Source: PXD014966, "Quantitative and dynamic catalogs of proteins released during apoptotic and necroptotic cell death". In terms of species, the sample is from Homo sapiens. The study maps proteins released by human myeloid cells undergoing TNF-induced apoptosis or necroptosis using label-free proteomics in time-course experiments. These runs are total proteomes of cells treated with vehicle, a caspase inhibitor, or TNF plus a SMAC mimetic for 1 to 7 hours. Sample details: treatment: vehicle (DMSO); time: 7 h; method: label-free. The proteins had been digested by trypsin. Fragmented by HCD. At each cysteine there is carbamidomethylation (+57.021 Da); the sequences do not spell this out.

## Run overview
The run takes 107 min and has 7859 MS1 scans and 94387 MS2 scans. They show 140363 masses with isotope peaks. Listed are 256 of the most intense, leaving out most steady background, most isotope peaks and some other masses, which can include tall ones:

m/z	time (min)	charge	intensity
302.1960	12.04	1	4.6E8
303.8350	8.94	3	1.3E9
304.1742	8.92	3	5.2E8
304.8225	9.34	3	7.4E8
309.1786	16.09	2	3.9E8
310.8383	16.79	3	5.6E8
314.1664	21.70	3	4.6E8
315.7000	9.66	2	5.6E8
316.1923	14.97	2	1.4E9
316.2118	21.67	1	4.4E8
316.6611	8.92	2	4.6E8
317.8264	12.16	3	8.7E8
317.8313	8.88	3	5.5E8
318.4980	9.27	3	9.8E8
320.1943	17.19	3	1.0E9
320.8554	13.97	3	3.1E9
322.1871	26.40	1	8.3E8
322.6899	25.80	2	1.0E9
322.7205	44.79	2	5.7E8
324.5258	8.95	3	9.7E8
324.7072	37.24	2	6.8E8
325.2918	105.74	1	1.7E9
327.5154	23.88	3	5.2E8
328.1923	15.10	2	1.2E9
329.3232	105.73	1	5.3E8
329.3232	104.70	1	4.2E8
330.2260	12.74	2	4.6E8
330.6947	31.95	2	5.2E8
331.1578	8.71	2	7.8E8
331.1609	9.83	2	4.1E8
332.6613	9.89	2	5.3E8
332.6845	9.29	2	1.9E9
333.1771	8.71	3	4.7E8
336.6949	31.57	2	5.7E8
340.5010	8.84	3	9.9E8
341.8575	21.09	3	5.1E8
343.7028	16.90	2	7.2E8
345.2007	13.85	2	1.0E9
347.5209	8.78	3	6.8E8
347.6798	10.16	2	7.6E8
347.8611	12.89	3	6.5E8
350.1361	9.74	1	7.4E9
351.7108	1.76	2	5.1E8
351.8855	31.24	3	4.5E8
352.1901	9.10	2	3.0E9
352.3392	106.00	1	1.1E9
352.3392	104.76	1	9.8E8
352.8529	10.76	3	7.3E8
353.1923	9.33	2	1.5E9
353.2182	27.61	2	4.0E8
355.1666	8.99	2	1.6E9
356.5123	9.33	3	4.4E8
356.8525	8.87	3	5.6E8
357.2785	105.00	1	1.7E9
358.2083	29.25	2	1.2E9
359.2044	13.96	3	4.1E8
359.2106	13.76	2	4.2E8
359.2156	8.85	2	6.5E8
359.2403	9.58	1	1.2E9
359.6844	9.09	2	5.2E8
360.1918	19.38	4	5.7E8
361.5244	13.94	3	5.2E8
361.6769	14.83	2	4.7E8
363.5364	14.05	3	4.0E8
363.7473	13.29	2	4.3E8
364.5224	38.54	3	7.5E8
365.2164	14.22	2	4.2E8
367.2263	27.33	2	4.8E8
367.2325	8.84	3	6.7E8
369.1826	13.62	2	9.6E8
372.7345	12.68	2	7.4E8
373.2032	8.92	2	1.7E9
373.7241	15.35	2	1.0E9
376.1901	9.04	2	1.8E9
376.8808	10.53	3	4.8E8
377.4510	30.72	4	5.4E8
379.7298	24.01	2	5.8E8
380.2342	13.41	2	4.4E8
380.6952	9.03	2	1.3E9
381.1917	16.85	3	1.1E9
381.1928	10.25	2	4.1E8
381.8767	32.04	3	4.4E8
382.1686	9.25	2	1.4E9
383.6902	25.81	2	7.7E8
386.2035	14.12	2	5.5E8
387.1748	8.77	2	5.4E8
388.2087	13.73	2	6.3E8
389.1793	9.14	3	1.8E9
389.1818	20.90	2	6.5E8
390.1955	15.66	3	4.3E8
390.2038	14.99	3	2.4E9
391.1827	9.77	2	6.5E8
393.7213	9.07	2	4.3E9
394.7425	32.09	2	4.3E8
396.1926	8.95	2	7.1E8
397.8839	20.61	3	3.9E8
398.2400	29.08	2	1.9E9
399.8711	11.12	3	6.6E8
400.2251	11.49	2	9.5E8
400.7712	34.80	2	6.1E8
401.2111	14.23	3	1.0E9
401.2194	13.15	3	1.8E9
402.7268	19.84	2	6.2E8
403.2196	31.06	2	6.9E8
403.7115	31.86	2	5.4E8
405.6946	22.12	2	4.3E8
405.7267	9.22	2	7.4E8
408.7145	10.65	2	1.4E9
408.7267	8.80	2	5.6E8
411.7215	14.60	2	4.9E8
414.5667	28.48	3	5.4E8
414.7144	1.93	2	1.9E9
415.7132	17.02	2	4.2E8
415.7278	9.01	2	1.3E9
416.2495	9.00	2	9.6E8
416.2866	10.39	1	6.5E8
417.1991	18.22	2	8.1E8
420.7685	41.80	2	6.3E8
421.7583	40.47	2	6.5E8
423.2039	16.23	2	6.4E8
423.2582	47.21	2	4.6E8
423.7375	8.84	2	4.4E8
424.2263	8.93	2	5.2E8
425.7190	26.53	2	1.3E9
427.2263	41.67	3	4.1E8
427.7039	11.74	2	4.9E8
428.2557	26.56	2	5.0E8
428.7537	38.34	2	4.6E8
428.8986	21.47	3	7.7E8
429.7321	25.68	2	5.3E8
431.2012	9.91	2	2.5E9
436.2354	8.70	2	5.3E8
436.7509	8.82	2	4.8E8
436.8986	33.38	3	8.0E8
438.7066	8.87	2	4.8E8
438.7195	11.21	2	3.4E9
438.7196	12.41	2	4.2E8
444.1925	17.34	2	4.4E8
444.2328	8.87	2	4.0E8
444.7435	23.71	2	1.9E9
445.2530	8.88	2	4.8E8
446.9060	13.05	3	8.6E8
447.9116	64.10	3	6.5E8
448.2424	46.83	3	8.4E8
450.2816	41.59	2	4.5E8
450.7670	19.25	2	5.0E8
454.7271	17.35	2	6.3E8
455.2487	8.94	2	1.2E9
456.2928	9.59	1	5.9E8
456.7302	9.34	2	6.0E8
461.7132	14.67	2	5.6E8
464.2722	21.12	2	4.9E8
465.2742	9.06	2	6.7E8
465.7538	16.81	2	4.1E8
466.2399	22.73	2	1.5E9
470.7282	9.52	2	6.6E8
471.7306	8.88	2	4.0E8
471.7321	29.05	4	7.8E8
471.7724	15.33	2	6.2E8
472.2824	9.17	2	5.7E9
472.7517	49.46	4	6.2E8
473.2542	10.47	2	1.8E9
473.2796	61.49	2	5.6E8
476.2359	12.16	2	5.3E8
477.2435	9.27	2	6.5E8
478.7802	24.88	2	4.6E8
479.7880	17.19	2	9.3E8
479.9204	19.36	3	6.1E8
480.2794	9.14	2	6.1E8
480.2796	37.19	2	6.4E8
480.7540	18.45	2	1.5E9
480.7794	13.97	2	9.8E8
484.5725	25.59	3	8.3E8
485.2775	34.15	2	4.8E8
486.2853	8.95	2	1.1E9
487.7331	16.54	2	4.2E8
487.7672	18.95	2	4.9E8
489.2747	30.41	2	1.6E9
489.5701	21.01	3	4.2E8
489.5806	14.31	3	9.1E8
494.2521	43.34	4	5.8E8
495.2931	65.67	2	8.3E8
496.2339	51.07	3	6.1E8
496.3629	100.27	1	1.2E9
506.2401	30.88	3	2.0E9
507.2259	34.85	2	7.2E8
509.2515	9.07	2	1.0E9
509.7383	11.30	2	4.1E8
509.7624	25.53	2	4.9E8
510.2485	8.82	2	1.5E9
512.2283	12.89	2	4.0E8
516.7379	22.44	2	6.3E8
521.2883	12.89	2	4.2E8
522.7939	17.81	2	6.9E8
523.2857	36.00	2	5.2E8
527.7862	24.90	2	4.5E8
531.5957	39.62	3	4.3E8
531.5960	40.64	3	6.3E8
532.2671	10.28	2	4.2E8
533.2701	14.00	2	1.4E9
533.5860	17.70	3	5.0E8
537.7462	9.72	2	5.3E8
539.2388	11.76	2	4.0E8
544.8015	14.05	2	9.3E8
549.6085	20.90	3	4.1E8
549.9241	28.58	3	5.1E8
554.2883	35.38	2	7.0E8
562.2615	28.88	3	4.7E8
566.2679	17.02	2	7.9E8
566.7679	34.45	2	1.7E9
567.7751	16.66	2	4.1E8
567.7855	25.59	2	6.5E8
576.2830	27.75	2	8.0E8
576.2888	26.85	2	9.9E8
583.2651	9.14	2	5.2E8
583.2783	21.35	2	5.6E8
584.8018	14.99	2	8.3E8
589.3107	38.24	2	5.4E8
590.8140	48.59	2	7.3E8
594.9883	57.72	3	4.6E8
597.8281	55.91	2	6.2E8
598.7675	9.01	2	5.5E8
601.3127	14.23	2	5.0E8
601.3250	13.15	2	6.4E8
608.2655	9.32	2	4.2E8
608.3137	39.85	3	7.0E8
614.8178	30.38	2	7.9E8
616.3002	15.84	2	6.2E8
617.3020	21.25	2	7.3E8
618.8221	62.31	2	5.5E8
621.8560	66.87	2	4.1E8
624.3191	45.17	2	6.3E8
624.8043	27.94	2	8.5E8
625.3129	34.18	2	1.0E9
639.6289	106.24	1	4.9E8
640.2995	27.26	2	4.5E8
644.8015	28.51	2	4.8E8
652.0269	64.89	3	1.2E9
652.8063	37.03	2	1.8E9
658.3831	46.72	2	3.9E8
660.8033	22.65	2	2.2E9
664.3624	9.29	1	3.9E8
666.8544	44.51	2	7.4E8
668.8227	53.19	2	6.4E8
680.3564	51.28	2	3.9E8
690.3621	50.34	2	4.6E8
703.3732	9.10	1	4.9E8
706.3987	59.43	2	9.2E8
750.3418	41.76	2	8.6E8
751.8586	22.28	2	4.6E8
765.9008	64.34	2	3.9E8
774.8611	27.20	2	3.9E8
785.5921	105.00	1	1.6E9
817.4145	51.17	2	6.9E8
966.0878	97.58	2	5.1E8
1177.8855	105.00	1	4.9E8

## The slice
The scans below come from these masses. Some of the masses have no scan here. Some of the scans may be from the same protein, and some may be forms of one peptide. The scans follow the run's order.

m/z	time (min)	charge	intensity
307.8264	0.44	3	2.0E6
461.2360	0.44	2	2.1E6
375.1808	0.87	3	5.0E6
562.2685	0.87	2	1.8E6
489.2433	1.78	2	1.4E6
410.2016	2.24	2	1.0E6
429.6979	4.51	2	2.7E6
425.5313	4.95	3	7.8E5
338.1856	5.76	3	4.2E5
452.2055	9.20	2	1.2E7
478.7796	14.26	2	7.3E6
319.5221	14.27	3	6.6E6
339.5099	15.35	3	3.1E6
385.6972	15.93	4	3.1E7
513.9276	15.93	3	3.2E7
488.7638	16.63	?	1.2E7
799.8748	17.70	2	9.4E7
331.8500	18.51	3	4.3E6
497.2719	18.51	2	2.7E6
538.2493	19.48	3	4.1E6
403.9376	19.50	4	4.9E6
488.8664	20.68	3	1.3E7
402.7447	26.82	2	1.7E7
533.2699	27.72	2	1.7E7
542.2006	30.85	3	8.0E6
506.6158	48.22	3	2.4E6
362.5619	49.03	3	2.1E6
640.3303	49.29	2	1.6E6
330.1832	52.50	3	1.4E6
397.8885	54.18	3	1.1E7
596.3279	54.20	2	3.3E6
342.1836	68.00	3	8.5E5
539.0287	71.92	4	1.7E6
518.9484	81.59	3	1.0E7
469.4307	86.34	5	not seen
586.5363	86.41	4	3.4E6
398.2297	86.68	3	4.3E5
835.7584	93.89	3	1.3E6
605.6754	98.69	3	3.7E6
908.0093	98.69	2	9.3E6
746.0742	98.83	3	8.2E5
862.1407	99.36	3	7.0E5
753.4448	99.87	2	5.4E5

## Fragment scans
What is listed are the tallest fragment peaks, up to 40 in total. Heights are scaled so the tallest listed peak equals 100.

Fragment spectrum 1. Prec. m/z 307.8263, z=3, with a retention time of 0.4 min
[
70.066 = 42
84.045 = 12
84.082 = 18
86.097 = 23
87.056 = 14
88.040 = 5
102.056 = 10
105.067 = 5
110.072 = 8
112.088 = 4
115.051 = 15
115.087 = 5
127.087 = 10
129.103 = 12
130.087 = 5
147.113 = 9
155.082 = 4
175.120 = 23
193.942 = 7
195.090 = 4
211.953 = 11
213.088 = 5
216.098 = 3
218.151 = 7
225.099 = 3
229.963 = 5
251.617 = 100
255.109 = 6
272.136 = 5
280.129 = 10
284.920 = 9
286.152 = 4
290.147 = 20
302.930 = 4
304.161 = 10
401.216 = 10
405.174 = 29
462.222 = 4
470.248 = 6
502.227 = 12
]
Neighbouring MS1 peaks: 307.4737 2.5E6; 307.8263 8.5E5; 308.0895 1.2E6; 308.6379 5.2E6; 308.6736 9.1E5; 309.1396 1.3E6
Annotated peaks:
86.097  imm L/I
87.056  imm N
110.072  imm H
112.088  imm R-NH3
175.120  y1+
304.161  y5++
470.248  y4+
Putative IDs:
#1 LNSHSHAR 90%
Source protein: Leukocyte immunoglobulin-like receptor subfamily A member 2 (LILRA2, Q8N149) (or a close relative)

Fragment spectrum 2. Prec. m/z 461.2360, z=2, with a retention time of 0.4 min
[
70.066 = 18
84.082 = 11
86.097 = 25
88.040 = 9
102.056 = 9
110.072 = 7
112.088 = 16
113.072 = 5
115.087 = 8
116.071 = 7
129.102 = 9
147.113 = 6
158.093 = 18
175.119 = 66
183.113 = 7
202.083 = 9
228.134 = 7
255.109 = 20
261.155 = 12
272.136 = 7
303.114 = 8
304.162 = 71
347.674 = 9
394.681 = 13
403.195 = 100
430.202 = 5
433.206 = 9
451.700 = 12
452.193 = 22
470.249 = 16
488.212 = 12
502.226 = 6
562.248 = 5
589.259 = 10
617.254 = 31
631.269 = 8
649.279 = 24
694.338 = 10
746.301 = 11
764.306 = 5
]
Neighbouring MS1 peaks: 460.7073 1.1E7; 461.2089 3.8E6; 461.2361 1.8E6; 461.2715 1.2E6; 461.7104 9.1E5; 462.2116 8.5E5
The same neutral mass as scan 1, at another charge and at about the same time. The peaks in common include scan 1's y1+, y4+ and y5++.
Annotated peaks:
86.097  imm L/I
110.072  imm H
112.088  imm R-NH3
158.093  y1-NH3+
175.119  y1+
228.134  b2+
304.162  y5++
347.674  y6++
470.249  y4+
694.338  y6+
Putative IDs:
#1 LNSHSHAR 98%
Source protein: Leukocyte immunoglobulin-like receptor subfamily A member 2 (LILRA2, Q8N149) (or a close relative)
Apparently also in the isolation window: DRSEEER/2 at m/z 460.71, with b2+ 272.136, y3+ 433.206, b4+ 488.212, y4+ 562.248, b5+ 617.254, y5+ 649.279, b6+ 746.301

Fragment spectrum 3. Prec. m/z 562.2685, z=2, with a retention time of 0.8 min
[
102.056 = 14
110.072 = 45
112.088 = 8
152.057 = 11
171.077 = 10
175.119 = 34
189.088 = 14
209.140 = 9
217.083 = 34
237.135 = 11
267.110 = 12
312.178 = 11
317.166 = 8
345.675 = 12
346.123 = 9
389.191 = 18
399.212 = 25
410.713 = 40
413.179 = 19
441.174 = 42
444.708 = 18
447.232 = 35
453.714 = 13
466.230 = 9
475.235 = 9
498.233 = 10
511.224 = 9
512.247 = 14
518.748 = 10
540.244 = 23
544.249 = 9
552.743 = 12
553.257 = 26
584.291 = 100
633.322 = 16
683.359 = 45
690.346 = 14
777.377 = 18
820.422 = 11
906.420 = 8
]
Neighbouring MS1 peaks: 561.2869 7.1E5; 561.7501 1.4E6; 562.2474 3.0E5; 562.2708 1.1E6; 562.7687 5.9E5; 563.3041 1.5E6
Annotated peaks:
102.056  imm E
110.072  imm H
112.088  imm R-NH3
175.119  y1+
189.088  int SE-CO
209.140  int HV-CO
217.083  int SE
237.135  int HV
267.110  int EH
410.713  y7++
413.179  a4+
441.174  b4+
447.232  y4+
466.230  y8-H2O++
475.235  y8++
512.247  a5+
518.748  y9++
540.244  b5+
553.257  precursor-H2O++
584.291  y5+
683.359  y6+
820.422  y7+
Putative IDs:
#1 SSEHVHSQGR 90%
Source protein: ER membrane protein complex subunit 1 (EMC1, Q8N766)

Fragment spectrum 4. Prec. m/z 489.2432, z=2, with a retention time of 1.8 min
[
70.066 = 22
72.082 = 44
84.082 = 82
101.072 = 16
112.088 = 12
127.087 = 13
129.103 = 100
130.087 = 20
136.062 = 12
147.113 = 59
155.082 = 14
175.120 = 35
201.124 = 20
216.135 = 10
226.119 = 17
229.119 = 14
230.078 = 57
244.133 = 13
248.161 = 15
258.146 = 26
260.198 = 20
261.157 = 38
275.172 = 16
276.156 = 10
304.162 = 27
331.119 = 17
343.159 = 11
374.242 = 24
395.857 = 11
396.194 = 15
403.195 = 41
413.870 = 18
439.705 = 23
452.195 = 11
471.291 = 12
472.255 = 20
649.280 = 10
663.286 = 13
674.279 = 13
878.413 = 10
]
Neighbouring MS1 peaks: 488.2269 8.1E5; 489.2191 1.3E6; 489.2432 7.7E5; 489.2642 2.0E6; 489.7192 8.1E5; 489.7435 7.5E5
Annotated peaks:
72.082  imm V
84.082  imm K-NH3
129.103  y1-H2O+
130.087  y1-NH3+
147.113  y1+
258.146  y2-H2O+
276.156  y2+
343.159  b6-NH3++
396.194  y6++
663.286  y5+
878.413  y7+
Putative IDs:
#1 VSKEEEEK 99%
Source protein: Ribonucleoside-diphosphate reductase large subunit (RRM1, P23921)

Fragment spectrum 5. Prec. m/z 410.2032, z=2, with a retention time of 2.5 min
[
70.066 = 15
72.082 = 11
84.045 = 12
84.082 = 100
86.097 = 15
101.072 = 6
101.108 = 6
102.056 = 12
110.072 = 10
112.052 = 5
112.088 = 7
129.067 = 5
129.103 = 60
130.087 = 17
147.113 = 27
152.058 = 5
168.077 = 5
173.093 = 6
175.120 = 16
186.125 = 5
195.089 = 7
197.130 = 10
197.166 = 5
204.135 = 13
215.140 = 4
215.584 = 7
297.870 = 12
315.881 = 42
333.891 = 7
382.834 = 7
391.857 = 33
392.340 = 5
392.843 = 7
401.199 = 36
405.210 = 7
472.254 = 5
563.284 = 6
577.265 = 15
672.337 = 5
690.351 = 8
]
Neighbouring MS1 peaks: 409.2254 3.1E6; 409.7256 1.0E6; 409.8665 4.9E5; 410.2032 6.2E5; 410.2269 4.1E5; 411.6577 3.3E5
Annotated peaks:
84.045  imm E-H2O
101.072  a1+
102.056  imm E
112.088  imm R-NH3
168.077  b2-H2O+
175.120  y1+
401.199  precursor-H2O++
405.210  y3+
563.284  y5+
Putative IDs:
#1 QGAGTTER 90%
Source protein: SH3 domain-containing kinase-binding protein 1 (SH3KBP1, Q96B97)

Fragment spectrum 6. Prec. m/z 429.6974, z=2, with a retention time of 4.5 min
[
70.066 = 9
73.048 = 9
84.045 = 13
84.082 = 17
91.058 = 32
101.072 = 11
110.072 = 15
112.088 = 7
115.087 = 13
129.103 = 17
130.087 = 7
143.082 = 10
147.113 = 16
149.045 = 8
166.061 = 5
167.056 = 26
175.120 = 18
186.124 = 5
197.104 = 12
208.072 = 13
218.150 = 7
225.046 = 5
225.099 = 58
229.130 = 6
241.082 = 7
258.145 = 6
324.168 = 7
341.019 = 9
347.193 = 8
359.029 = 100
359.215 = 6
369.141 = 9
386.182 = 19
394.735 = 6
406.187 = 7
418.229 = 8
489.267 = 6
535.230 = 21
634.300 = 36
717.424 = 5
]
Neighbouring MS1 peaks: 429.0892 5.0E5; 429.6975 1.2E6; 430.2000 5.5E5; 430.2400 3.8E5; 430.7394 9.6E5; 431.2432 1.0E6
Annotated peaks:
84.045  imm E-H2O
110.072  imm H
112.088  imm R-NH3
175.120  y1+
197.104  a2+
225.099  b2+
229.130  y2-NH3+
324.168  b3+
386.182  y6++
406.187  y3+
535.230  y4+
634.300  y5+
Putative IDs:
#1 SHVECAR 99%
Source protein: WD40 repeat-containing protein SMU1 (SMU1, Q2TAY7)

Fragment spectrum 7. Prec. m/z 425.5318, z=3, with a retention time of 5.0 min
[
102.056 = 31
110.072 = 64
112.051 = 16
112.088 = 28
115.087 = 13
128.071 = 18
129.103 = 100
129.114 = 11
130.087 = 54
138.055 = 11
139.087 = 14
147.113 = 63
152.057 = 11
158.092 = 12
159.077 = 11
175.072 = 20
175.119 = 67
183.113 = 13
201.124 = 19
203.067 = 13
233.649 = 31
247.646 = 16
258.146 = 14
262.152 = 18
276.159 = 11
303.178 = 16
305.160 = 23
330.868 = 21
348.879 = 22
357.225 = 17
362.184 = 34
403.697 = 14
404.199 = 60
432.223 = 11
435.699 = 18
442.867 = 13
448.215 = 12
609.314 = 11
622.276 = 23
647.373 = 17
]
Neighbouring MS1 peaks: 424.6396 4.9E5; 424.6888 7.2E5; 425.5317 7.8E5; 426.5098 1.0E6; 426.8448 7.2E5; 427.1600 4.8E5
Annotated peaks:
102.056  imm E
110.072  imm H
112.088  imm R-NH3
129.103  y1-H2O+
129.114  a1+
130.087  y1-NH3+
147.113  y1+
247.646  b4++
258.146  y2-H2O+
276.159  y2+
305.160  b5++
357.225  b3+
362.184  b6++
404.199  precursor-CH4SO+++
435.699  b7++
609.314  b5+
Putative IDs:
#1 RLSHDNM(ox)EEK 99%
Source protein: Serine/threonine-protein phosphatase 1 regulatory subunit 10 (PPP1R10, Q96QC0)

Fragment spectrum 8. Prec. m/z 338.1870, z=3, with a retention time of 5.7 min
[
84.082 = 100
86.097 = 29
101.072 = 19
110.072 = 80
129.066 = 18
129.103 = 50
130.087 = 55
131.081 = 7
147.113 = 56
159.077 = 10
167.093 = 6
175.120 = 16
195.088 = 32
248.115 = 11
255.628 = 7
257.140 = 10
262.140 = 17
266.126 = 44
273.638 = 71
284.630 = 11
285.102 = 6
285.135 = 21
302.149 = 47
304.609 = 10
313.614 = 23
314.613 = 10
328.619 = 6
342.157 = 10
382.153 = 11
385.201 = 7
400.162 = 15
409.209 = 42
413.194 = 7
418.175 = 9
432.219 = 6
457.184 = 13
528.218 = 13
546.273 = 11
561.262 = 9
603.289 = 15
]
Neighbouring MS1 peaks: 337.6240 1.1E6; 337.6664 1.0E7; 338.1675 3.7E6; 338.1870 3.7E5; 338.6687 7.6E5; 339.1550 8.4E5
Annotated peaks:
84.082  imm K-NH3
86.097  imm L/I
129.103  y1-H2O+
130.087  y1-NH3+
131.081  y2++
147.113  y1+
Putative IDs:
#1 KYEAFLNK 90%
Source protein: Serine/threonine-protein kinase TBK1 (TBK1, Q9UHD2)

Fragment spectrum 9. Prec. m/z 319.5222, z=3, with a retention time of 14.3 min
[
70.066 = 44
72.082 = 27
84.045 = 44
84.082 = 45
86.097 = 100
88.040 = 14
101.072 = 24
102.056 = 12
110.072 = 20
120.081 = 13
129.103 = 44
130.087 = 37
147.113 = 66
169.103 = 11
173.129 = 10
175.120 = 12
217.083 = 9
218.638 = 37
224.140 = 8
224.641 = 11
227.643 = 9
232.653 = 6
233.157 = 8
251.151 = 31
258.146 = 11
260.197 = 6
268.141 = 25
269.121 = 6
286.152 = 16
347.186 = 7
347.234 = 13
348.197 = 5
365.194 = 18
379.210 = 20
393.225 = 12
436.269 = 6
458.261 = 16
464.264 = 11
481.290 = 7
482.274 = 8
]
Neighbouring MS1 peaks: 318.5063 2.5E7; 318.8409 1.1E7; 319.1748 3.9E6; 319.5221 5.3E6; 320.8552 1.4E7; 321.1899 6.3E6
Annotated peaks:
70.066  imm P
72.082  imm V
84.045  imm E-H2O
84.082  imm K-NH3
86.097  imm L/I
101.072  imm Q
102.056  a1+
129.103  y1-H2O+
130.087  y1-NH3+
147.113  y1+
260.197  y2+
268.141  b2-H2O+
286.152  b2+
347.234  y3+
365.194  b3-H2O+
458.261  y4-NH3+
464.264  b4-H2O+
481.290  int RPVQ
482.274  b4+
Putative IDs:
#1 ERPVQSLK 99%
Source protein: Isoform 2 of Periphilin-1 (PPHLN1, Q8NEY8-2) (or a close relative)

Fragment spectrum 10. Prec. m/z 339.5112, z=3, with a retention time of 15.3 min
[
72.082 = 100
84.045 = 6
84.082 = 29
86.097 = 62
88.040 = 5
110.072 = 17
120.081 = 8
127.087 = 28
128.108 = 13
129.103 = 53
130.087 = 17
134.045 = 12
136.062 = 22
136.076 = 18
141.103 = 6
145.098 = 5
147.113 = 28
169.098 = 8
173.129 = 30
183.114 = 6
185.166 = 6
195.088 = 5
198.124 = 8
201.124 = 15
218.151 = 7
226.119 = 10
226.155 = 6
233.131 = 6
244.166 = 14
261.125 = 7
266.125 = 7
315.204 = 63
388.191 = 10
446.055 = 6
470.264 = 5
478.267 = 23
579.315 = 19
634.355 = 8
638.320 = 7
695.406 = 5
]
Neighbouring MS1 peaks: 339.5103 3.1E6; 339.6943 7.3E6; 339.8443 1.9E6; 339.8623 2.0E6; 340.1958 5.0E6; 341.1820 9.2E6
Annotated peaks:
84.045  imm Q-NH3
84.082  imm K-NH3
86.097  imm L/I
88.040  imm D
110.072  imm H
120.081  imm F
129.103  y1-H2O+
130.087  y1-NH3+
147.113  y1+
266.125  int AGH
388.191  y6++
638.320  y5+
Putative IDs:
#1 LAGHFTQDK 90%
Source protein: Peroxisomal targeting signal 1 receptor (PEX5, P50542)

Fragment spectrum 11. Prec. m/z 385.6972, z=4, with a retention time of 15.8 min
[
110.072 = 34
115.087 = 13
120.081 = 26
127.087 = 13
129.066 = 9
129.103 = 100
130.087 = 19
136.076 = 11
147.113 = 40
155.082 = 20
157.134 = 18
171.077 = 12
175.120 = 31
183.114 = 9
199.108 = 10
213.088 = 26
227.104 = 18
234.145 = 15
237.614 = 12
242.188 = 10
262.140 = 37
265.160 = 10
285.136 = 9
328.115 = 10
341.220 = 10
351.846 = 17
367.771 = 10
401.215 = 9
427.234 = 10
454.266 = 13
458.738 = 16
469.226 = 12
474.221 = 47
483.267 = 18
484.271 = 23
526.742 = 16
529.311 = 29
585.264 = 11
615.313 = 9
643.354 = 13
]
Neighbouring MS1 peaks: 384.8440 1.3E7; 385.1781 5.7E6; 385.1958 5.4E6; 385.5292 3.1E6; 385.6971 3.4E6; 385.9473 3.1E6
Annotated peaks:
110.072  imm H
120.081  imm F
129.103  y1-H2O+
130.087  y1-NH3+
147.113  y1+
265.160  y4++
427.234  y7-NH3++
529.311  y4+
643.354  y5+
Putative IDs:
#1 AFHNEAQVNPERK 90%
Source protein: T-complex protein 1 subunit alpha (TCP1, P17987)

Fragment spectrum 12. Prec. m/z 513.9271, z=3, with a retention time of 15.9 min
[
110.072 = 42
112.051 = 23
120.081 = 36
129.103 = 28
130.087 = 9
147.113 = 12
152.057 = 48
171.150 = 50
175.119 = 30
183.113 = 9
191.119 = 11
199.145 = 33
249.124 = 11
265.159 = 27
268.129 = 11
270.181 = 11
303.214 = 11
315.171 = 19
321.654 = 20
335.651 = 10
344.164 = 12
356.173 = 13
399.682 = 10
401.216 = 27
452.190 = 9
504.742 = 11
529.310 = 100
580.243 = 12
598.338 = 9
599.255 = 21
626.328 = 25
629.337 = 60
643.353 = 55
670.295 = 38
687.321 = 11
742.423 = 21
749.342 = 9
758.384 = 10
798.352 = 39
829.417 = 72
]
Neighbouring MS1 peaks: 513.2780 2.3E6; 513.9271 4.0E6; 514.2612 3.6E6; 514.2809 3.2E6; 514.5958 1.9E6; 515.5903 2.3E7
Same neutral mass as scan 11, in a different charge state and at about the same time. The peaks in common include that scan's y1+, y4+, y4++ and y5+.
Annotated peaks:
110.072  imm H
120.081  imm F
129.103  y1-H2O+
130.087  y1-NH3+
147.113  y1+
191.119  a2+
265.159  y4++
303.214  y2+
335.651  b6++
356.173  b3+
399.682  b7++
452.190  int HNEA
529.310  y4+
599.255  b5+
626.328  y5-NH3+
643.353  y5+
670.295  b6+
742.423  y6+
798.352  b7+
Putative IDs:
#1 AFHNEAQVNPERK 99%
Source protein: T-complex protein 1 subunit alpha (TCP1, P17987)
Apparently also in the isolation window: VVAEPQTQR/2 at m/z 514.28, with y1+ 175.119, b2+ 199.145, b3+ 270.181, y5+ 629.337, y6+ 758.384, y7+ 829.417

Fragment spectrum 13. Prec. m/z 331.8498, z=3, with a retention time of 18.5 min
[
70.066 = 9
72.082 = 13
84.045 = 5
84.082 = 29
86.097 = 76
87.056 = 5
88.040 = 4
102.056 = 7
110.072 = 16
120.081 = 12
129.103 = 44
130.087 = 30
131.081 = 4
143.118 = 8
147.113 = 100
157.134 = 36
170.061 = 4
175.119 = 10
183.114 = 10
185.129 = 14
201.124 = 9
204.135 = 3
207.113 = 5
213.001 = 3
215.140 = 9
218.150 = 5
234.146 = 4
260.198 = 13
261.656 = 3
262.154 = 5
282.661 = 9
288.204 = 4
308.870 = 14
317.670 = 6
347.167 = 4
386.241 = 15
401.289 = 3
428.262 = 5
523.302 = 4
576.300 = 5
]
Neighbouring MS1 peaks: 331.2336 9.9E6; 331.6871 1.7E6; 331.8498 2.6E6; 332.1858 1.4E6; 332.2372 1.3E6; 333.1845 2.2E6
Annotated peaks:
70.066  imm P
72.082  imm V
84.045  imm E-H2O
84.082  imm K-NH3
86.097  imm L/I
102.056  imm E
110.072  imm H
129.103  y1-H2O+
130.087  y1-NH3+
147.113  y1+
201.124  y2-NH3+
215.140  a2+
218.150  y2+
262.154  y5++
317.670  y6-H2O++
386.241  y4+
523.302  y5+
Putative IDs:
#1 LEVEHPAAK 98%
Source protein: T-complex protein 1 subunit alpha (TCP1, P17987)

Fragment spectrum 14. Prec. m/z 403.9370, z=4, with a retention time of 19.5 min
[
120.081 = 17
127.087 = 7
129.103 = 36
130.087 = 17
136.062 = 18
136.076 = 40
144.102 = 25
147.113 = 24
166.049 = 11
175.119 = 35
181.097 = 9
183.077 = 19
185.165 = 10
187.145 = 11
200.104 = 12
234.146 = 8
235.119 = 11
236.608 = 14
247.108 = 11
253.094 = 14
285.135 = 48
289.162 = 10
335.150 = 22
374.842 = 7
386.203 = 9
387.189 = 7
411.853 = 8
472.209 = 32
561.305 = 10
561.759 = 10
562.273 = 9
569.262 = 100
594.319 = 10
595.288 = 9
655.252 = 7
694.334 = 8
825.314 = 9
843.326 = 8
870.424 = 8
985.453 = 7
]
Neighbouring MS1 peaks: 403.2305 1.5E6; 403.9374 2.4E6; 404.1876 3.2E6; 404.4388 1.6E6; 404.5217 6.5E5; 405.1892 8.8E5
Annotated peaks:
136.076  imm Y
175.119  y1+
183.077  b2-NH3+
200.104  b2+
235.119  int PH
236.608  y3++
253.094  int HD
285.135  y4++
335.150  y2+
374.842  y9+++
472.209  y3+
561.759  y9++
569.262  y4+
870.424  y7+
985.453  y8+
Putative IDs:
#1 AQYQHDTSLPHCR 99%
Source protein: General transcription and DNA repair factor IIH helicase subunit XPD (ERCC2, P18074)

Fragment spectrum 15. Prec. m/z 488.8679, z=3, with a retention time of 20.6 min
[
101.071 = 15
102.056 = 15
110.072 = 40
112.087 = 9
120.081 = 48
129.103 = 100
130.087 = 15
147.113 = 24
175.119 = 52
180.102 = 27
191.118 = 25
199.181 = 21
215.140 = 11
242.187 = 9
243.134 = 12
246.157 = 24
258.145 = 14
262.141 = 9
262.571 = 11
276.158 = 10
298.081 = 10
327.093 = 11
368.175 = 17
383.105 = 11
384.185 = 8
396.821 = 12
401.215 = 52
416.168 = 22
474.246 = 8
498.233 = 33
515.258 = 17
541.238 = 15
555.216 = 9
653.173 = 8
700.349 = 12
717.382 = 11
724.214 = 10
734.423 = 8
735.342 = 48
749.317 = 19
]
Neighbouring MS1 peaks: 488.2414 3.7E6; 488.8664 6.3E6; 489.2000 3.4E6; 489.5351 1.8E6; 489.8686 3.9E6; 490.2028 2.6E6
Annotated peaks:
101.071  imm Q
102.056  imm E
110.072  imm H
112.087  imm R-NH3
120.081  imm F
175.119  y1+
191.118  a2+
384.185  y3-NH3+
401.215  y3+
498.233  y4-NH3+
515.258  y4+
555.216  y9++
Putative IDs:
#1 AFHNEAQVNPER and an iron(III) ion in place of three protons (+52.911 Da), position not fixed by the fragments 40%
Source protein: T-complex protein 1 subunit alpha (TCP1, P17987), if the peptide is right

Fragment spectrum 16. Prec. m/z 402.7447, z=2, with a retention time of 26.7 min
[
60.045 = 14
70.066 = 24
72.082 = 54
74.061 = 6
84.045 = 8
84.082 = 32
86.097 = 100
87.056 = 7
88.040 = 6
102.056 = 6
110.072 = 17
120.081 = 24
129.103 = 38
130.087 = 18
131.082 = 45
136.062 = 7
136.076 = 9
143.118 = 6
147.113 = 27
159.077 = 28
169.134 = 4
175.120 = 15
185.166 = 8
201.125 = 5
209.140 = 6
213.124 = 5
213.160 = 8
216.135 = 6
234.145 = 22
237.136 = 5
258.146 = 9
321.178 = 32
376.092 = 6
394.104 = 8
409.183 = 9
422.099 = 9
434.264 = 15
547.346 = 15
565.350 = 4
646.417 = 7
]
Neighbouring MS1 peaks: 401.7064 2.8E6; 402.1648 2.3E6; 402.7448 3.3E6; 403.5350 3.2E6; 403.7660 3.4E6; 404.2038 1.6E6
Annotated peaks:
60.045  a1+
72.082  imm V
84.082  imm K-NH3
86.097  imm L/I
129.103  y1-H2O+
130.087  y1-NH3+
131.082  a2+
147.113  y1+
159.077  b2+
185.166  int VL-CO
201.125  int IS
213.160  int VL
216.135  y2-H2O+
234.145  y2+
258.146  b3+
321.178  y3+
434.264  y4+
547.346  y5+
646.417  y6+
Putative IDs:
#1 SAVLISSK 99%
Source protein: Trifunctional enzyme subunit alpha, mitochondrial (HADHA, P40939)

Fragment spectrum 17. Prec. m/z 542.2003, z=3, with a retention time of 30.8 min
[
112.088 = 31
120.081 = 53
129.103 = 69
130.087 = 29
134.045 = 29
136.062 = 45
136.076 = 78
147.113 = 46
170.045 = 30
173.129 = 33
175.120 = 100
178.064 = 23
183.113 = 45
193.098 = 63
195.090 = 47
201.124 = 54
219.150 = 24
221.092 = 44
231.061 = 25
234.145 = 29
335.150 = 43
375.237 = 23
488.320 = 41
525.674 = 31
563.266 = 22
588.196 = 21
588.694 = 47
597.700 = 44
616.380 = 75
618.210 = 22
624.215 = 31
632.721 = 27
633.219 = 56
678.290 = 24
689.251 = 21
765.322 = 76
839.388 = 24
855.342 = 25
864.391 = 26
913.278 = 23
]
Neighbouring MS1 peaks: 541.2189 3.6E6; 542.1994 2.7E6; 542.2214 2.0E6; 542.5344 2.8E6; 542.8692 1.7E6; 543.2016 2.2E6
Annotated peaks:
134.045  y1+
136.076  imm Y
195.090  b2+
231.061  y2-NH3+
588.196  b11-H2O++
632.721  b12++
689.251  b13++
Putative IDs:
#1 HGSYEDAVHSGALND with an iron(III) ion in place of three protons (+52.911 Da); the site is not settled 40%
Source protein: T-complex protein 1 subunit alpha (TCP1, P17987), if the peptide is right

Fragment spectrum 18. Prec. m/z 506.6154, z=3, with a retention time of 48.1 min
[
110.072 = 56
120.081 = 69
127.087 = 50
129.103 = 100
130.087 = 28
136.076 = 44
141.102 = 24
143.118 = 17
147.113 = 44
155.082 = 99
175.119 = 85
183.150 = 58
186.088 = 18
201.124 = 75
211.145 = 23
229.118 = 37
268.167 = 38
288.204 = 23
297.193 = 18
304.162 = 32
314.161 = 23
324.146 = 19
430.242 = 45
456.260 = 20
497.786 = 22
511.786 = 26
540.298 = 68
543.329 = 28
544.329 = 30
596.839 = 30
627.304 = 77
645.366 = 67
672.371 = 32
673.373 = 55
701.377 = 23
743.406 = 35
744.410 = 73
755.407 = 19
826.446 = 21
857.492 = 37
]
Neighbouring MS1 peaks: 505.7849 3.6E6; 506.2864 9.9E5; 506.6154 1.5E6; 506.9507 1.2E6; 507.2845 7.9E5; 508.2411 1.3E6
Annotated peaks:
175.119  y1+
201.124  a2+
229.118  b2+
268.167  int PLG
304.162  y2+
314.161  y5++
511.786  y9++
540.298  y10++
543.329  b11++
596.839  y11++
627.304  y5+
645.366  y12++
672.371  b13++
701.377  y13-NH3++
755.407  y6+
Putative IDs:
#1 VEPLGPGLKPPEER 99%
Source protein: Trifunctional enzyme subunit alpha, mitochondrial (HADHA, P40939)

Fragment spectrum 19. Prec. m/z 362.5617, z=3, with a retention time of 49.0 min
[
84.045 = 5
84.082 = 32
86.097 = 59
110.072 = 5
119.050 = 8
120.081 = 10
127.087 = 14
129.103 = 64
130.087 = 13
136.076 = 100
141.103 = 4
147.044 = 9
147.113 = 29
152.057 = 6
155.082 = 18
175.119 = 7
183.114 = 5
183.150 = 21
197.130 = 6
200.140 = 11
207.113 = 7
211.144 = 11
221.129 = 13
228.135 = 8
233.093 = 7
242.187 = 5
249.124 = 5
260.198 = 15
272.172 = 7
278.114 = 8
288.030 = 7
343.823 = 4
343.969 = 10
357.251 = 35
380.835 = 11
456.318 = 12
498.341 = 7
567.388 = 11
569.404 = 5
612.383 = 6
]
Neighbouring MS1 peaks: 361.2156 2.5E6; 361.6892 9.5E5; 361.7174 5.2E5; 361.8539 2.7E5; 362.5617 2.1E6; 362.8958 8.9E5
Annotated peaks:
84.082  imm K-NH3
86.097  imm L/I
129.103  y1-H2O+
130.087  y1-NH3+
136.076  imm Y
147.113  y1+
183.150  int PI-CO
200.140  int NL-CO
211.144  int PI
228.135  int NL
242.187  y2-H2O+
260.198  y2+
278.114  b2+
357.251  y3+
567.388  y5+
Putative IDs:
#1 YNLKPIPLK 99%
Source protein: Serine/threonine-protein phosphatase 1 regulatory subunit 10 (PPP1R10, Q96QC0)

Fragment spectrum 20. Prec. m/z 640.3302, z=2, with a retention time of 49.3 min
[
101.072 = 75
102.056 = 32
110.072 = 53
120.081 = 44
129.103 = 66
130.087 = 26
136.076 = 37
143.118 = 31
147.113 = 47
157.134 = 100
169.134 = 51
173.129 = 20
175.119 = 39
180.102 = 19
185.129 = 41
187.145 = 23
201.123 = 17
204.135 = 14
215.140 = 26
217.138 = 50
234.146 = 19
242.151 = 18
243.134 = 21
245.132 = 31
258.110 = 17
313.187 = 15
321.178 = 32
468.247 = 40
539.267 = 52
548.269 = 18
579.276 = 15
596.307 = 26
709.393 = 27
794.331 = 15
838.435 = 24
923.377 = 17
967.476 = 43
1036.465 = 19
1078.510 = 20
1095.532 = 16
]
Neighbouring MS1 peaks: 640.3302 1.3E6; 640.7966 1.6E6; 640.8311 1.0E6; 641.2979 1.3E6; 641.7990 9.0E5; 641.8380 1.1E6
Annotated peaks:
101.072  imm Q
102.056  imm E
120.081  imm F
129.103  y1-H2O+
130.087  y1-NH3+
147.113  y1+
157.134  a2+
185.129  b2+
215.140  int EL-CO
234.146  y2+
242.151  int LQ
243.134  int EL
258.110  int QE
313.187  b3+
321.178  y3+
468.247  y4+
539.267  y9-H2O++
548.269  y9++
579.276  y5-NH3+
596.307  y5+
709.393  y6+
838.435  y7+
967.476  y8+
1078.510  y9-NH3+
1095.532  y9+
Putative IDs:
#1 ALQEELQFSSK 99%
Source protein: Rho guanine nucleotide exchange factor 18 (ARHGEF18, Q6ZSZ5)

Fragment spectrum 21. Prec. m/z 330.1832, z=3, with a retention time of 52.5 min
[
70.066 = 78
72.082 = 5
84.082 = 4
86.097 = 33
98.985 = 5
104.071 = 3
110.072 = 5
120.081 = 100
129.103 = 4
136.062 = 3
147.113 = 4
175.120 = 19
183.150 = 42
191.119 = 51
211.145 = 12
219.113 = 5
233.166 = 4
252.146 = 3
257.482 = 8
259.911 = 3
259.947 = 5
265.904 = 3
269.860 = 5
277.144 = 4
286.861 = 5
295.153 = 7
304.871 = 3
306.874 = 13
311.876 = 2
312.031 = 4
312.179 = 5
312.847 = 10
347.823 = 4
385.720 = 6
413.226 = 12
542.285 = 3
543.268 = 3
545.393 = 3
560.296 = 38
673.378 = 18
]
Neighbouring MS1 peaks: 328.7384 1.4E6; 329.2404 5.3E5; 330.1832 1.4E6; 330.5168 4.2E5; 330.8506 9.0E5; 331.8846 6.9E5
Annotated peaks:
70.066  imm P
86.097  imm L/I
110.072  imm H
120.081  imm F
175.120  y1+
183.150  int PL-CO
191.119  a2+
211.145  int PL
219.113  b2+
257.482  y6+++
295.153  y2-NH3+
312.179  y2+
385.720  y6++
413.226  y3+
542.285  y4-H2O+
543.268  y4-NH3+
560.296  y4+
673.378  y5+
Putative IDs:
#1 AFPLFTHR 99%
Source protein: Probable aminopeptidase NPEPL1 (NPEPL1, Q8NDH3)

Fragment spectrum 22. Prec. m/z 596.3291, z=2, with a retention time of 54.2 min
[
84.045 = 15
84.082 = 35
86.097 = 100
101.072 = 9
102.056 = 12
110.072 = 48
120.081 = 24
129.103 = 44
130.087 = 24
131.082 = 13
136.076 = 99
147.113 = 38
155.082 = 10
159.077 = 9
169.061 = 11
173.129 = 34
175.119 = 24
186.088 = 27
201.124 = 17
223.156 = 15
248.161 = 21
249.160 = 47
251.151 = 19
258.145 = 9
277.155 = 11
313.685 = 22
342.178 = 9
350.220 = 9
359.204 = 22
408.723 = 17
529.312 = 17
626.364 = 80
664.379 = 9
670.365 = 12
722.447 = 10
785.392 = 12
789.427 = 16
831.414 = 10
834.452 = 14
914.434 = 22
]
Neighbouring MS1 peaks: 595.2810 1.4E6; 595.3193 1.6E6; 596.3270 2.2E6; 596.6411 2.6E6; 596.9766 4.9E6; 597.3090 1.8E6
Annotated peaks:
84.045  imm Q-NH3
84.082  imm K-NH3
86.097  imm L/I
101.072  imm Q
110.072  imm H
120.081  imm F
129.103  y1-H2O+
130.087  y1-NH3+
147.113  y1+
169.061  b2-NH3+
186.088  b2+
248.161  y2+
722.447  y6+
831.414  b7+
Putative IDs:
#1 GQFHTFLLTK 99%
Source protein: Leukocyte immunoglobulin-like receptor subfamily A member 2 (LILRA2, Q8N149)
Apparently also in the isolation window: HIVLSGGSTM(ox)YPGLPSR/3 at m/z 596.64, with y1+ 175.119, b2+ 251.151, b3+ 350.220, y3+ 359.204, y5+ 529.312, y6+ 626.364, b7+ 664.379, y7+ 789.427

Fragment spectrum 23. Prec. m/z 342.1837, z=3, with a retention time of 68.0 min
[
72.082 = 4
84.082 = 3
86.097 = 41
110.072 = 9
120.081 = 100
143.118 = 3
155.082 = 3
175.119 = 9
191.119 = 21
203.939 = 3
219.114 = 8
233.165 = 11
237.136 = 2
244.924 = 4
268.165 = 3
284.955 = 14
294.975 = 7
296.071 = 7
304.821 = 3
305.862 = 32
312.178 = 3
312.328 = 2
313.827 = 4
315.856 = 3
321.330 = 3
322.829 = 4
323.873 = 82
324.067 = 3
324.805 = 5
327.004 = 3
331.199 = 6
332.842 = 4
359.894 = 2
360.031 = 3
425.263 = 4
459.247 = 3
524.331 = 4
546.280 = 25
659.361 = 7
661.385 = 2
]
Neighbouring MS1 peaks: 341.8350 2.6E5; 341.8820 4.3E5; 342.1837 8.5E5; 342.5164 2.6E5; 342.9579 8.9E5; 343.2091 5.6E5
Annotated peaks:
86.097  imm L/I
110.072  imm H
120.081  imm F
175.119  y1+
191.119  a2+
219.114  b2+
312.178  y2+
459.247  y3+
546.280  y4+
659.361  y5+
Putative IDs:
#1 FAFISFHR 99%
Source protein: Eukaryotic translation initiation factor 3 subunit G (EIF3G, O75821)

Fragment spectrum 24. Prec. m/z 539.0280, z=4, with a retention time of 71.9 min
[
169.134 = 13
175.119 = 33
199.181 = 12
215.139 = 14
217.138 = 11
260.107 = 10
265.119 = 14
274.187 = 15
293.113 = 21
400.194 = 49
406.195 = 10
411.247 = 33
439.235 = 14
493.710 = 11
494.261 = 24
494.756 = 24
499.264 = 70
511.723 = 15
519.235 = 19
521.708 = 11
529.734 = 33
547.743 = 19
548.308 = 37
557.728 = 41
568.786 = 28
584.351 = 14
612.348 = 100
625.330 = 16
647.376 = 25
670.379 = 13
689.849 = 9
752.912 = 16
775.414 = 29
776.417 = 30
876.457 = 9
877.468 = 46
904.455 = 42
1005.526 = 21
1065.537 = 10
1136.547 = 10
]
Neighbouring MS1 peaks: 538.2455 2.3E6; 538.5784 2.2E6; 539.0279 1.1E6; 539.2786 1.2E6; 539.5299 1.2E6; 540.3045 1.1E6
Annotated peaks:
175.119  y1+
260.107  int MQ
265.119  int YE-CO
274.187  y2+
293.113  int YE
400.194  b3+
406.195  int LYE
411.247  y3+
439.235  y7++
494.261  y8-H2O++
494.756  y8-NH3++
499.264  b4+
548.308  y4+
568.786  y9++
584.351  a5+
612.348  b5+
625.330  y10++
647.376  y5+
689.849  y11++
775.414  b6+
776.417  y6+
876.457  a7+
877.468  y7+
904.455  b7+
1005.526  y8+
Putative IDs:
#1 RQDVLYELMQTEVHHVR 99%
Source protein: Rho guanine nucleotide exchange factor 18 (ARHGEF18, Q6ZSZ5)

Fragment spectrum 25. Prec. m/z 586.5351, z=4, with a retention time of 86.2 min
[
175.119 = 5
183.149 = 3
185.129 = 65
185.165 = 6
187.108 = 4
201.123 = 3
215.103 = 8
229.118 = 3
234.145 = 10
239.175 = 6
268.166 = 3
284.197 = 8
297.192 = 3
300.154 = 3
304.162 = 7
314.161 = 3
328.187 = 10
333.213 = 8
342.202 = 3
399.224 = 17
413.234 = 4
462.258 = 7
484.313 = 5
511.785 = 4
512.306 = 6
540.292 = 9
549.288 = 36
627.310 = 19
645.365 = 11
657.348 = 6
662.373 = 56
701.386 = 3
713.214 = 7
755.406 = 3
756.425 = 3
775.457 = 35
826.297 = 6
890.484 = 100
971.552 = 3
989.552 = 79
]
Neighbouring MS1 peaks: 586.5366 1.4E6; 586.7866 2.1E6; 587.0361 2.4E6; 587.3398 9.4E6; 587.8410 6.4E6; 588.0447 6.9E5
Annotated peaks:
175.119  y1+
304.162  y2+
314.161  y5++
511.785  y9++
540.292  y10++
627.310  y5+
645.365  y12++
713.214  b6+
755.406  y6+
826.297  b7+
Putative IDs:
#1 M(ox)GLVDQLVEPLGPGLKPPEER, carrying an iron(III) ion in place of three protons (+52.911 Da) at an undetermined site 40%
Source protein: Trifunctional enzyme subunit alpha, mitochondrial (HADHA, P40939), if the peptide is right

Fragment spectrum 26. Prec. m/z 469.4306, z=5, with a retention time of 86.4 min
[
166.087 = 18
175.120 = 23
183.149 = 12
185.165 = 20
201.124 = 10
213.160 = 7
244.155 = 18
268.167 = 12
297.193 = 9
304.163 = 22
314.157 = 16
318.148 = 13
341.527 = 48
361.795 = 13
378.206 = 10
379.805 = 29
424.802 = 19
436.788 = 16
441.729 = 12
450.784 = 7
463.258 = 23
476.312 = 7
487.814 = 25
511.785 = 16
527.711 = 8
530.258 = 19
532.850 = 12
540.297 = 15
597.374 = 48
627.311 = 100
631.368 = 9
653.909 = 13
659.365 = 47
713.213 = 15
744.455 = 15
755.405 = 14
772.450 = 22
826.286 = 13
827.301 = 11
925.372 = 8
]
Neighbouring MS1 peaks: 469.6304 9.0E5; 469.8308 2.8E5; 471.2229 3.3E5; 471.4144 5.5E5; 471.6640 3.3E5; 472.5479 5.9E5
Compared with scan 18, this peptide measures about 825.29 Da heavier. The peaks in common include scan 18's y1+, y2+, y5+, y5++, y6+, y9++ and y10++.
Annotated peaks:
175.120  y1+
185.165  int LV-CO
213.160  int LV
268.167  int PLG
304.163  y2+
314.157  y5++
318.148  b3+
341.527  y9+++
378.206  y6++
463.258  y8++
511.785  y9++
530.258  y4+
540.297  y10++
627.311  y5+
713.213  b6+
755.405  y6+
826.286  b7+
925.372  b8+
Putative IDs:
#1 M(ox)GLVDQLVEPLGPGLKPPEER with an iron(III) ion in place of three protons (+52.911 Da); the site is not settled 90%
Source protein: Trifunctional enzyme subunit alpha, mitochondrial (HADHA, P40939)

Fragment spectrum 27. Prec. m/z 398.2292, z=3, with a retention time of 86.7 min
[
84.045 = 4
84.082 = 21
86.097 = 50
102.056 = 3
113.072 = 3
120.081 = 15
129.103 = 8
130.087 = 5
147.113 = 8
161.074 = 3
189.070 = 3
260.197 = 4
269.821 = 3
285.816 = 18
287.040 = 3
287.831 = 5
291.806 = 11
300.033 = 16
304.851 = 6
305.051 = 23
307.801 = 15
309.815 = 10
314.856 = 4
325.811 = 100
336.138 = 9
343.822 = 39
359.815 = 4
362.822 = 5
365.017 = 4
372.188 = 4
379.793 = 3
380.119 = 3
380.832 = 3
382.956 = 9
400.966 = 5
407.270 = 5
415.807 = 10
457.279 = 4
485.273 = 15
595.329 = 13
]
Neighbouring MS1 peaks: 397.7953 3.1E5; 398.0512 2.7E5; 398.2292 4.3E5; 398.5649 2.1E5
Annotated peaks:
84.082  imm K-NH3
86.097  imm L/I
120.081  imm F
129.103  y1-H2O+
130.087  y1-NH3+
147.113  y1+
260.197  y2+
336.138  int GMF
372.188  b4+
407.270  y3+
457.279  a5+
485.273  b5+
595.329  y5+
Putative IDs:
#1 KADGLLGMFLK 99%
Source protein: ER membrane protein complex subunit 1 (EMC1, Q8N766)

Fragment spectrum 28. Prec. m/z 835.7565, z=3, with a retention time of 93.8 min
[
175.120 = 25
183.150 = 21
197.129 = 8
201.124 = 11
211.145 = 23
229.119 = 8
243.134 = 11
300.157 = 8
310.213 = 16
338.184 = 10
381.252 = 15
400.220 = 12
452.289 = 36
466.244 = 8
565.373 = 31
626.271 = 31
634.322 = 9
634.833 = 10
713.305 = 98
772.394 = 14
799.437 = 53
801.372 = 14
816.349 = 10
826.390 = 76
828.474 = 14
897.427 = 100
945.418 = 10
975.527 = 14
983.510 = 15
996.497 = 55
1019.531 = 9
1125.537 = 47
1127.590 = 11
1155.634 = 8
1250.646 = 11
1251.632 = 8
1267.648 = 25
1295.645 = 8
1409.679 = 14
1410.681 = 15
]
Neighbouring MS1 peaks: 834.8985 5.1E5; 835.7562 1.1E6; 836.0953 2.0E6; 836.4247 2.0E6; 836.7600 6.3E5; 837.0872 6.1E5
Annotated peaks:
175.120  y1+
183.150  a2+
201.124  int IS
211.145  b2+
229.119  int EV
243.134  int LE
300.157  int GLE
310.213  b3+
338.184  y2+
381.252  b4+
452.289  b5+
466.244  y3+
565.373  b6+
626.271  y4+
713.305  y5+
826.390  y6+
897.427  y7+
996.497  y8+
1125.537  y9+
1267.648  b14+
1295.645  y11+
1409.679  y13+
1410.681  y13+ iso1
Putative IDs:
#1 PIVAAINGSCLGGGLEVAISCQYR 99%
Source protein: Trifunctional enzyme subunit alpha, mitochondrial (HADHA, P40939)

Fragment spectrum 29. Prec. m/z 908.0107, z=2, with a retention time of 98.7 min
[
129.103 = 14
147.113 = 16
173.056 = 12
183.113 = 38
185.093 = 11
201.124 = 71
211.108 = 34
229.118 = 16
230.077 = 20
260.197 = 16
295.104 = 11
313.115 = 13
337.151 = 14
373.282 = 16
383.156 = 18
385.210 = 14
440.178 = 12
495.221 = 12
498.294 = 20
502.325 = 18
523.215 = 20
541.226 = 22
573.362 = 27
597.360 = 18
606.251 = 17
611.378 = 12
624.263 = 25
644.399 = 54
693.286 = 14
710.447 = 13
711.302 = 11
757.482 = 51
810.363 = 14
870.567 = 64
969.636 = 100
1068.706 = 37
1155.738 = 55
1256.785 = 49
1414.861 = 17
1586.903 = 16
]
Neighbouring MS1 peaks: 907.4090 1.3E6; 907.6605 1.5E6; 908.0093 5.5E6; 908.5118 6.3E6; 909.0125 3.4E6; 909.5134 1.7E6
Annotated peaks:
129.103  y1-H2O+
147.113  y1+
173.056  int GD
201.124  a2+
211.108  b2-H2O+
229.118  b2+
230.077  int GDG
260.197  y2+
373.282  y3+
383.156  b4-H2O+
385.210  int IAAE
440.178  b5-H2O+
502.325  y4+
541.226  b6-H2O+
573.362  y5+
644.399  y6+
757.482  y7+
870.567  y8+
969.636  y9+
1068.706  y10+
1155.738  y11+
1256.785  y12+
1414.861  y14+
1586.903  y16+
Putative IDs:
#1 EVGDGTTSVVIIAAELLK 99%
Source protein: T-complex protein 1 subunit alpha (TCP1, P17987)

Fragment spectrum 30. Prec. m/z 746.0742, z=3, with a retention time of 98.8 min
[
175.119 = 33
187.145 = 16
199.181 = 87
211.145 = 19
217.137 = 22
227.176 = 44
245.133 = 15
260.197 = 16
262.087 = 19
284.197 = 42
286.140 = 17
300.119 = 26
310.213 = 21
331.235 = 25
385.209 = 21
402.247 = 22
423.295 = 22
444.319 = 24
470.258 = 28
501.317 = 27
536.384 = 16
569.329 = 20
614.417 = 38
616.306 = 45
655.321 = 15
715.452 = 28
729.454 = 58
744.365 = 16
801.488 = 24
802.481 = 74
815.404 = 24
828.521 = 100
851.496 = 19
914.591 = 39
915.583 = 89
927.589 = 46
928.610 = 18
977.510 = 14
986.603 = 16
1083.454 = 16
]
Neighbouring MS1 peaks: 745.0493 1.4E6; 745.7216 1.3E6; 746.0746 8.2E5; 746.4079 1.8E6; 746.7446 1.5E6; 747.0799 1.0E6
Annotated peaks:
199.181  a2+
227.176  b2+
260.197  y2+
284.197  b3+
286.140  int VDA
331.235  y3+
385.209  int VVDA
444.319  y4+
729.454  y7+
828.521  y8+
927.589  y9+
977.510  b9+
Putative IDs:
#1 IIGINGDFFANM(ox)VVDAVLAIK 99%
Source protein: T-complex protein 1 subunit alpha (TCP1, P17987)

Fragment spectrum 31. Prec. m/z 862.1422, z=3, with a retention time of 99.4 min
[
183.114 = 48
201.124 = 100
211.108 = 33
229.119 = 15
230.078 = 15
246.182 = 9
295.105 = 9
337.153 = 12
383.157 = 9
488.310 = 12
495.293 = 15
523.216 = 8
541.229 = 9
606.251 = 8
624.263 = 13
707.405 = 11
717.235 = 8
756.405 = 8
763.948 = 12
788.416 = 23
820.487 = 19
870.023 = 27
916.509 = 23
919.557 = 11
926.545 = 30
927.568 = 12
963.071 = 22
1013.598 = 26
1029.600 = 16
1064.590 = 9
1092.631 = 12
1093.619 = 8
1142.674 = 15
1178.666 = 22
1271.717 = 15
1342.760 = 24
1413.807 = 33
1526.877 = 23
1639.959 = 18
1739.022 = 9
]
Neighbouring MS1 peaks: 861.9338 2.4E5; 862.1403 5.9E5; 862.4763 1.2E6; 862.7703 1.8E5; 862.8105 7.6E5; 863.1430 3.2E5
Against scan 29, this peptide measures about 769.40 Da heavier. Recurring here: that scan's b2+. Moved by the same mass: that scan's y1+ to 916.509 (y8+ here), y2+ to 1029.600 (y9+ here), y3+ to 1142.674 (y10+ here), y4+ to 1271.717 (y11+ here), y5+ to 1342.760 (y12+ here).
Annotated peaks:
201.124  a2+
211.108  b2-H2O+
229.119  b2+
230.078  int GDG
246.182  y2+
383.157  b4-H2O+
488.310  y4+
541.229  b6-H2O+
707.405  y13++
763.948  y14++
788.416  y7+
820.487  y15++
870.023  y16++
916.509  y8+
919.557  y17++
963.071  y18++
1013.598  y19++
1029.600  y9+
1092.631  y21++
1142.674  y10+
1178.666  y23++
1271.717  y11+
1342.760  y12+
1413.807  y13+
1526.877  y14+
1639.959  y15+
1739.022  y16+
Putative IDs:
#1 EVGDGTTSVVIIAAELLKNADELVK 99%
Source protein: T-complex protein 1 subunit alpha (TCP1, P17987)

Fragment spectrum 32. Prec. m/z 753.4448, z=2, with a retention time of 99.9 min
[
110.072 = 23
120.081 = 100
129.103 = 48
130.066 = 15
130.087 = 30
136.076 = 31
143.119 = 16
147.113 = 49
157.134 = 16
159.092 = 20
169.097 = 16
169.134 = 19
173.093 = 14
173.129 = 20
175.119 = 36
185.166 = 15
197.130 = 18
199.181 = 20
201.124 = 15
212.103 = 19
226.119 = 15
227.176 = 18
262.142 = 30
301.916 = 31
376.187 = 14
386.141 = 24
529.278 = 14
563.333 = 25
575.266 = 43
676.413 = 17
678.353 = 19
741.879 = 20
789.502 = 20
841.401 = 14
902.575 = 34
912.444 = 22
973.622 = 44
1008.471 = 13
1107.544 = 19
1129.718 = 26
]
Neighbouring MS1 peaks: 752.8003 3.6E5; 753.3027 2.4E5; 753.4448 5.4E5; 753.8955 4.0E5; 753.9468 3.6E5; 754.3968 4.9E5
Annotated peaks:
120.081  imm F
173.093  b2+
175.119  y1+
212.103  b3-H2O+
563.333  y5+
676.413  y6+
789.502  y7+
973.622  y9+
1129.718  y11+
Putative IDs:
#1 ATGFGVALLLALFGR 99%
Source protein: Probable aminopeptidase NPEPL1 (NPEPL1, Q8NDH3)

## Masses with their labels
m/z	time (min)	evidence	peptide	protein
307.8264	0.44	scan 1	LNSHSHAR	LILRA2 (or a close relative)
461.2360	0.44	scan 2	LNSHSHAR	LILRA2 (or a close relative)
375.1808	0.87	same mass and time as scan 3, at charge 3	SSEHVHSQGR	EMC1
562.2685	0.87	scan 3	SSEHVHSQGR	EMC1
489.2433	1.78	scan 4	VSKEEEEK	RRM1
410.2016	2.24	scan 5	QGAGTTER	SH3KBP1
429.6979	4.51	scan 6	SHVECAR	SMU1
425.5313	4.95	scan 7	RLSHDNM(ox)EEK	PPP1R10
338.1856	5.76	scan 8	KYEAFLNK	TBK1
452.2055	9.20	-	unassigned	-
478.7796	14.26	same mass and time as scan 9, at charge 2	ERPVQSLK	PPHLN1 (or a close relative)
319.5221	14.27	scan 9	ERPVQSLK	PPHLN1 (or a close relative)
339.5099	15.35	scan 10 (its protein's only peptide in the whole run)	LAGHFTQDK	PEX5 (rests on one peptide)
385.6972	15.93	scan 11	AFHNEAQVNPERK	TCP1
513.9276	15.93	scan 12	AFHNEAQVNPERK	TCP1
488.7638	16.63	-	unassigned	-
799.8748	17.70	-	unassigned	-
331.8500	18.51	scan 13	LEVEHPAAK	TCP1
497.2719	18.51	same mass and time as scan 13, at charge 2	LEVEHPAAK	TCP1
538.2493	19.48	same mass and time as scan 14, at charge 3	AQYQHDTSLPHCR	ERCC2
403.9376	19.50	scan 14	AQYQHDTSLPHCR	ERCC2
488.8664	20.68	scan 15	AFHNEAQVNPER with an iron(III) ion in place of three protons (+52.911 Da); the site is not settled (only a guess)	TCP1, if the peptide is right
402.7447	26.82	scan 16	SAVLISSK	HADHA
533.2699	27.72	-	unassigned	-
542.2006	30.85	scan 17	HGSYEDAVHSGALND, carrying an iron(III) ion in place of three protons (+52.911 Da) at an undetermined site (only a guess)	TCP1, if the peptide is right
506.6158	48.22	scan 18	VEPLGPGLKPPEER	HADHA
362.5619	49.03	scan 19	YNLKPIPLK	PPP1R10
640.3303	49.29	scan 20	ALQEELQFSSK	ARHGEF18
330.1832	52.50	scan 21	AFPLFTHR	NPEPL1
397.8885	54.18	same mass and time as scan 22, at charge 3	GQFHTFLLTK	LILRA2
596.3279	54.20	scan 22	GQFHTFLLTK	LILRA2
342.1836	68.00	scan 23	FAFISFHR	EIF3G
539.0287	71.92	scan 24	RQDVLYELMQTEVHHVR	ARHGEF18
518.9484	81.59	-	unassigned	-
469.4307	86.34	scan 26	M(ox)GLVDQLVEPLGPGLKPPEER with an iron(III) ion in place of three protons (+52.911 Da); the site is not settled	HADHA
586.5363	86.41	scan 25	M(ox)GLVDQLVEPLGPGLKPPEER plus an iron(III) ion in place of three protons (+52.911 Da), site not determined (only a guess)	HADHA, if the peptide is right
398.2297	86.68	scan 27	KADGLLGMFLK	EMC1
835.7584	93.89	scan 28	PIVAAINGSCLGGGLEVAISCQYR	HADHA
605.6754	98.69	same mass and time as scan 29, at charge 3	EVGDGTTSVVIIAAELLK	TCP1
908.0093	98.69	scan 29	EVGDGTTSVVIIAAELLK	TCP1
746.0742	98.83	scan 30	IIGINGDFFANM(ox)VVDAVLAIK	TCP1
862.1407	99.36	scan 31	EVGDGTTSVVIIAAELLKNADELVK	TCP1
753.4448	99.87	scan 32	ATGFGVALLLALFGR	NPEPL1

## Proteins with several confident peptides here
- Scans 1, 2 and 22: 2 peptides of Leukocyte immunoglobulin-like receptor subfamily A member 2 (LILRA2, Q8N149). These scans cover residues 166-173 and 348-357 of its 483 residues. 1 of the peptides could also come from a close relative.
- Scans 3 and 27: 2 peptides of ER membrane protein complex subunit 1 (EMC1, Q8N766). These scans cover residues 476-486 and 715-724 of its 993 residues.
- Scans 7 and 19: 2 peptides of Serine/threonine-protein phosphatase 1 regulatory subunit 10 (PPP1R10, Q96QC0). These scans cover residues 236-244 and 449-458 of its 940 residues.
- Scans 11, 12, 13, 29, 30 and 31: 5 peptides of T-complex protein 1 subunit alpha (TCP1, P17987). These scans cover residues 65-73, 85-109, 160-180 and 469-481 of its 556 residues. Scans 15 and 17 may belong here too.
- Scans 16, 18, 26 and 28: 4 peptides of Trifunctional enzyme subunit alpha, mitochondrial (HADHA, P40939). These scans cover residues 87-94, 136-159 and 215-235 of its 763 residues. Scan 25 may belong here too.
- Scans 20 and 24: 2 peptides of Rho guanine nucleotide exchange factor 18 (ARHGEF18, Q6ZSZ5). These scans cover residues 448-464 and 476-486 of its 1361 residues.
- Scans 21 and 32: 2 peptides of Probable aminopeptidase NPEPL1 (NPEPL1, Q8NDH3). These scans cover residues 130-137 and 475-489 of its 523 residues.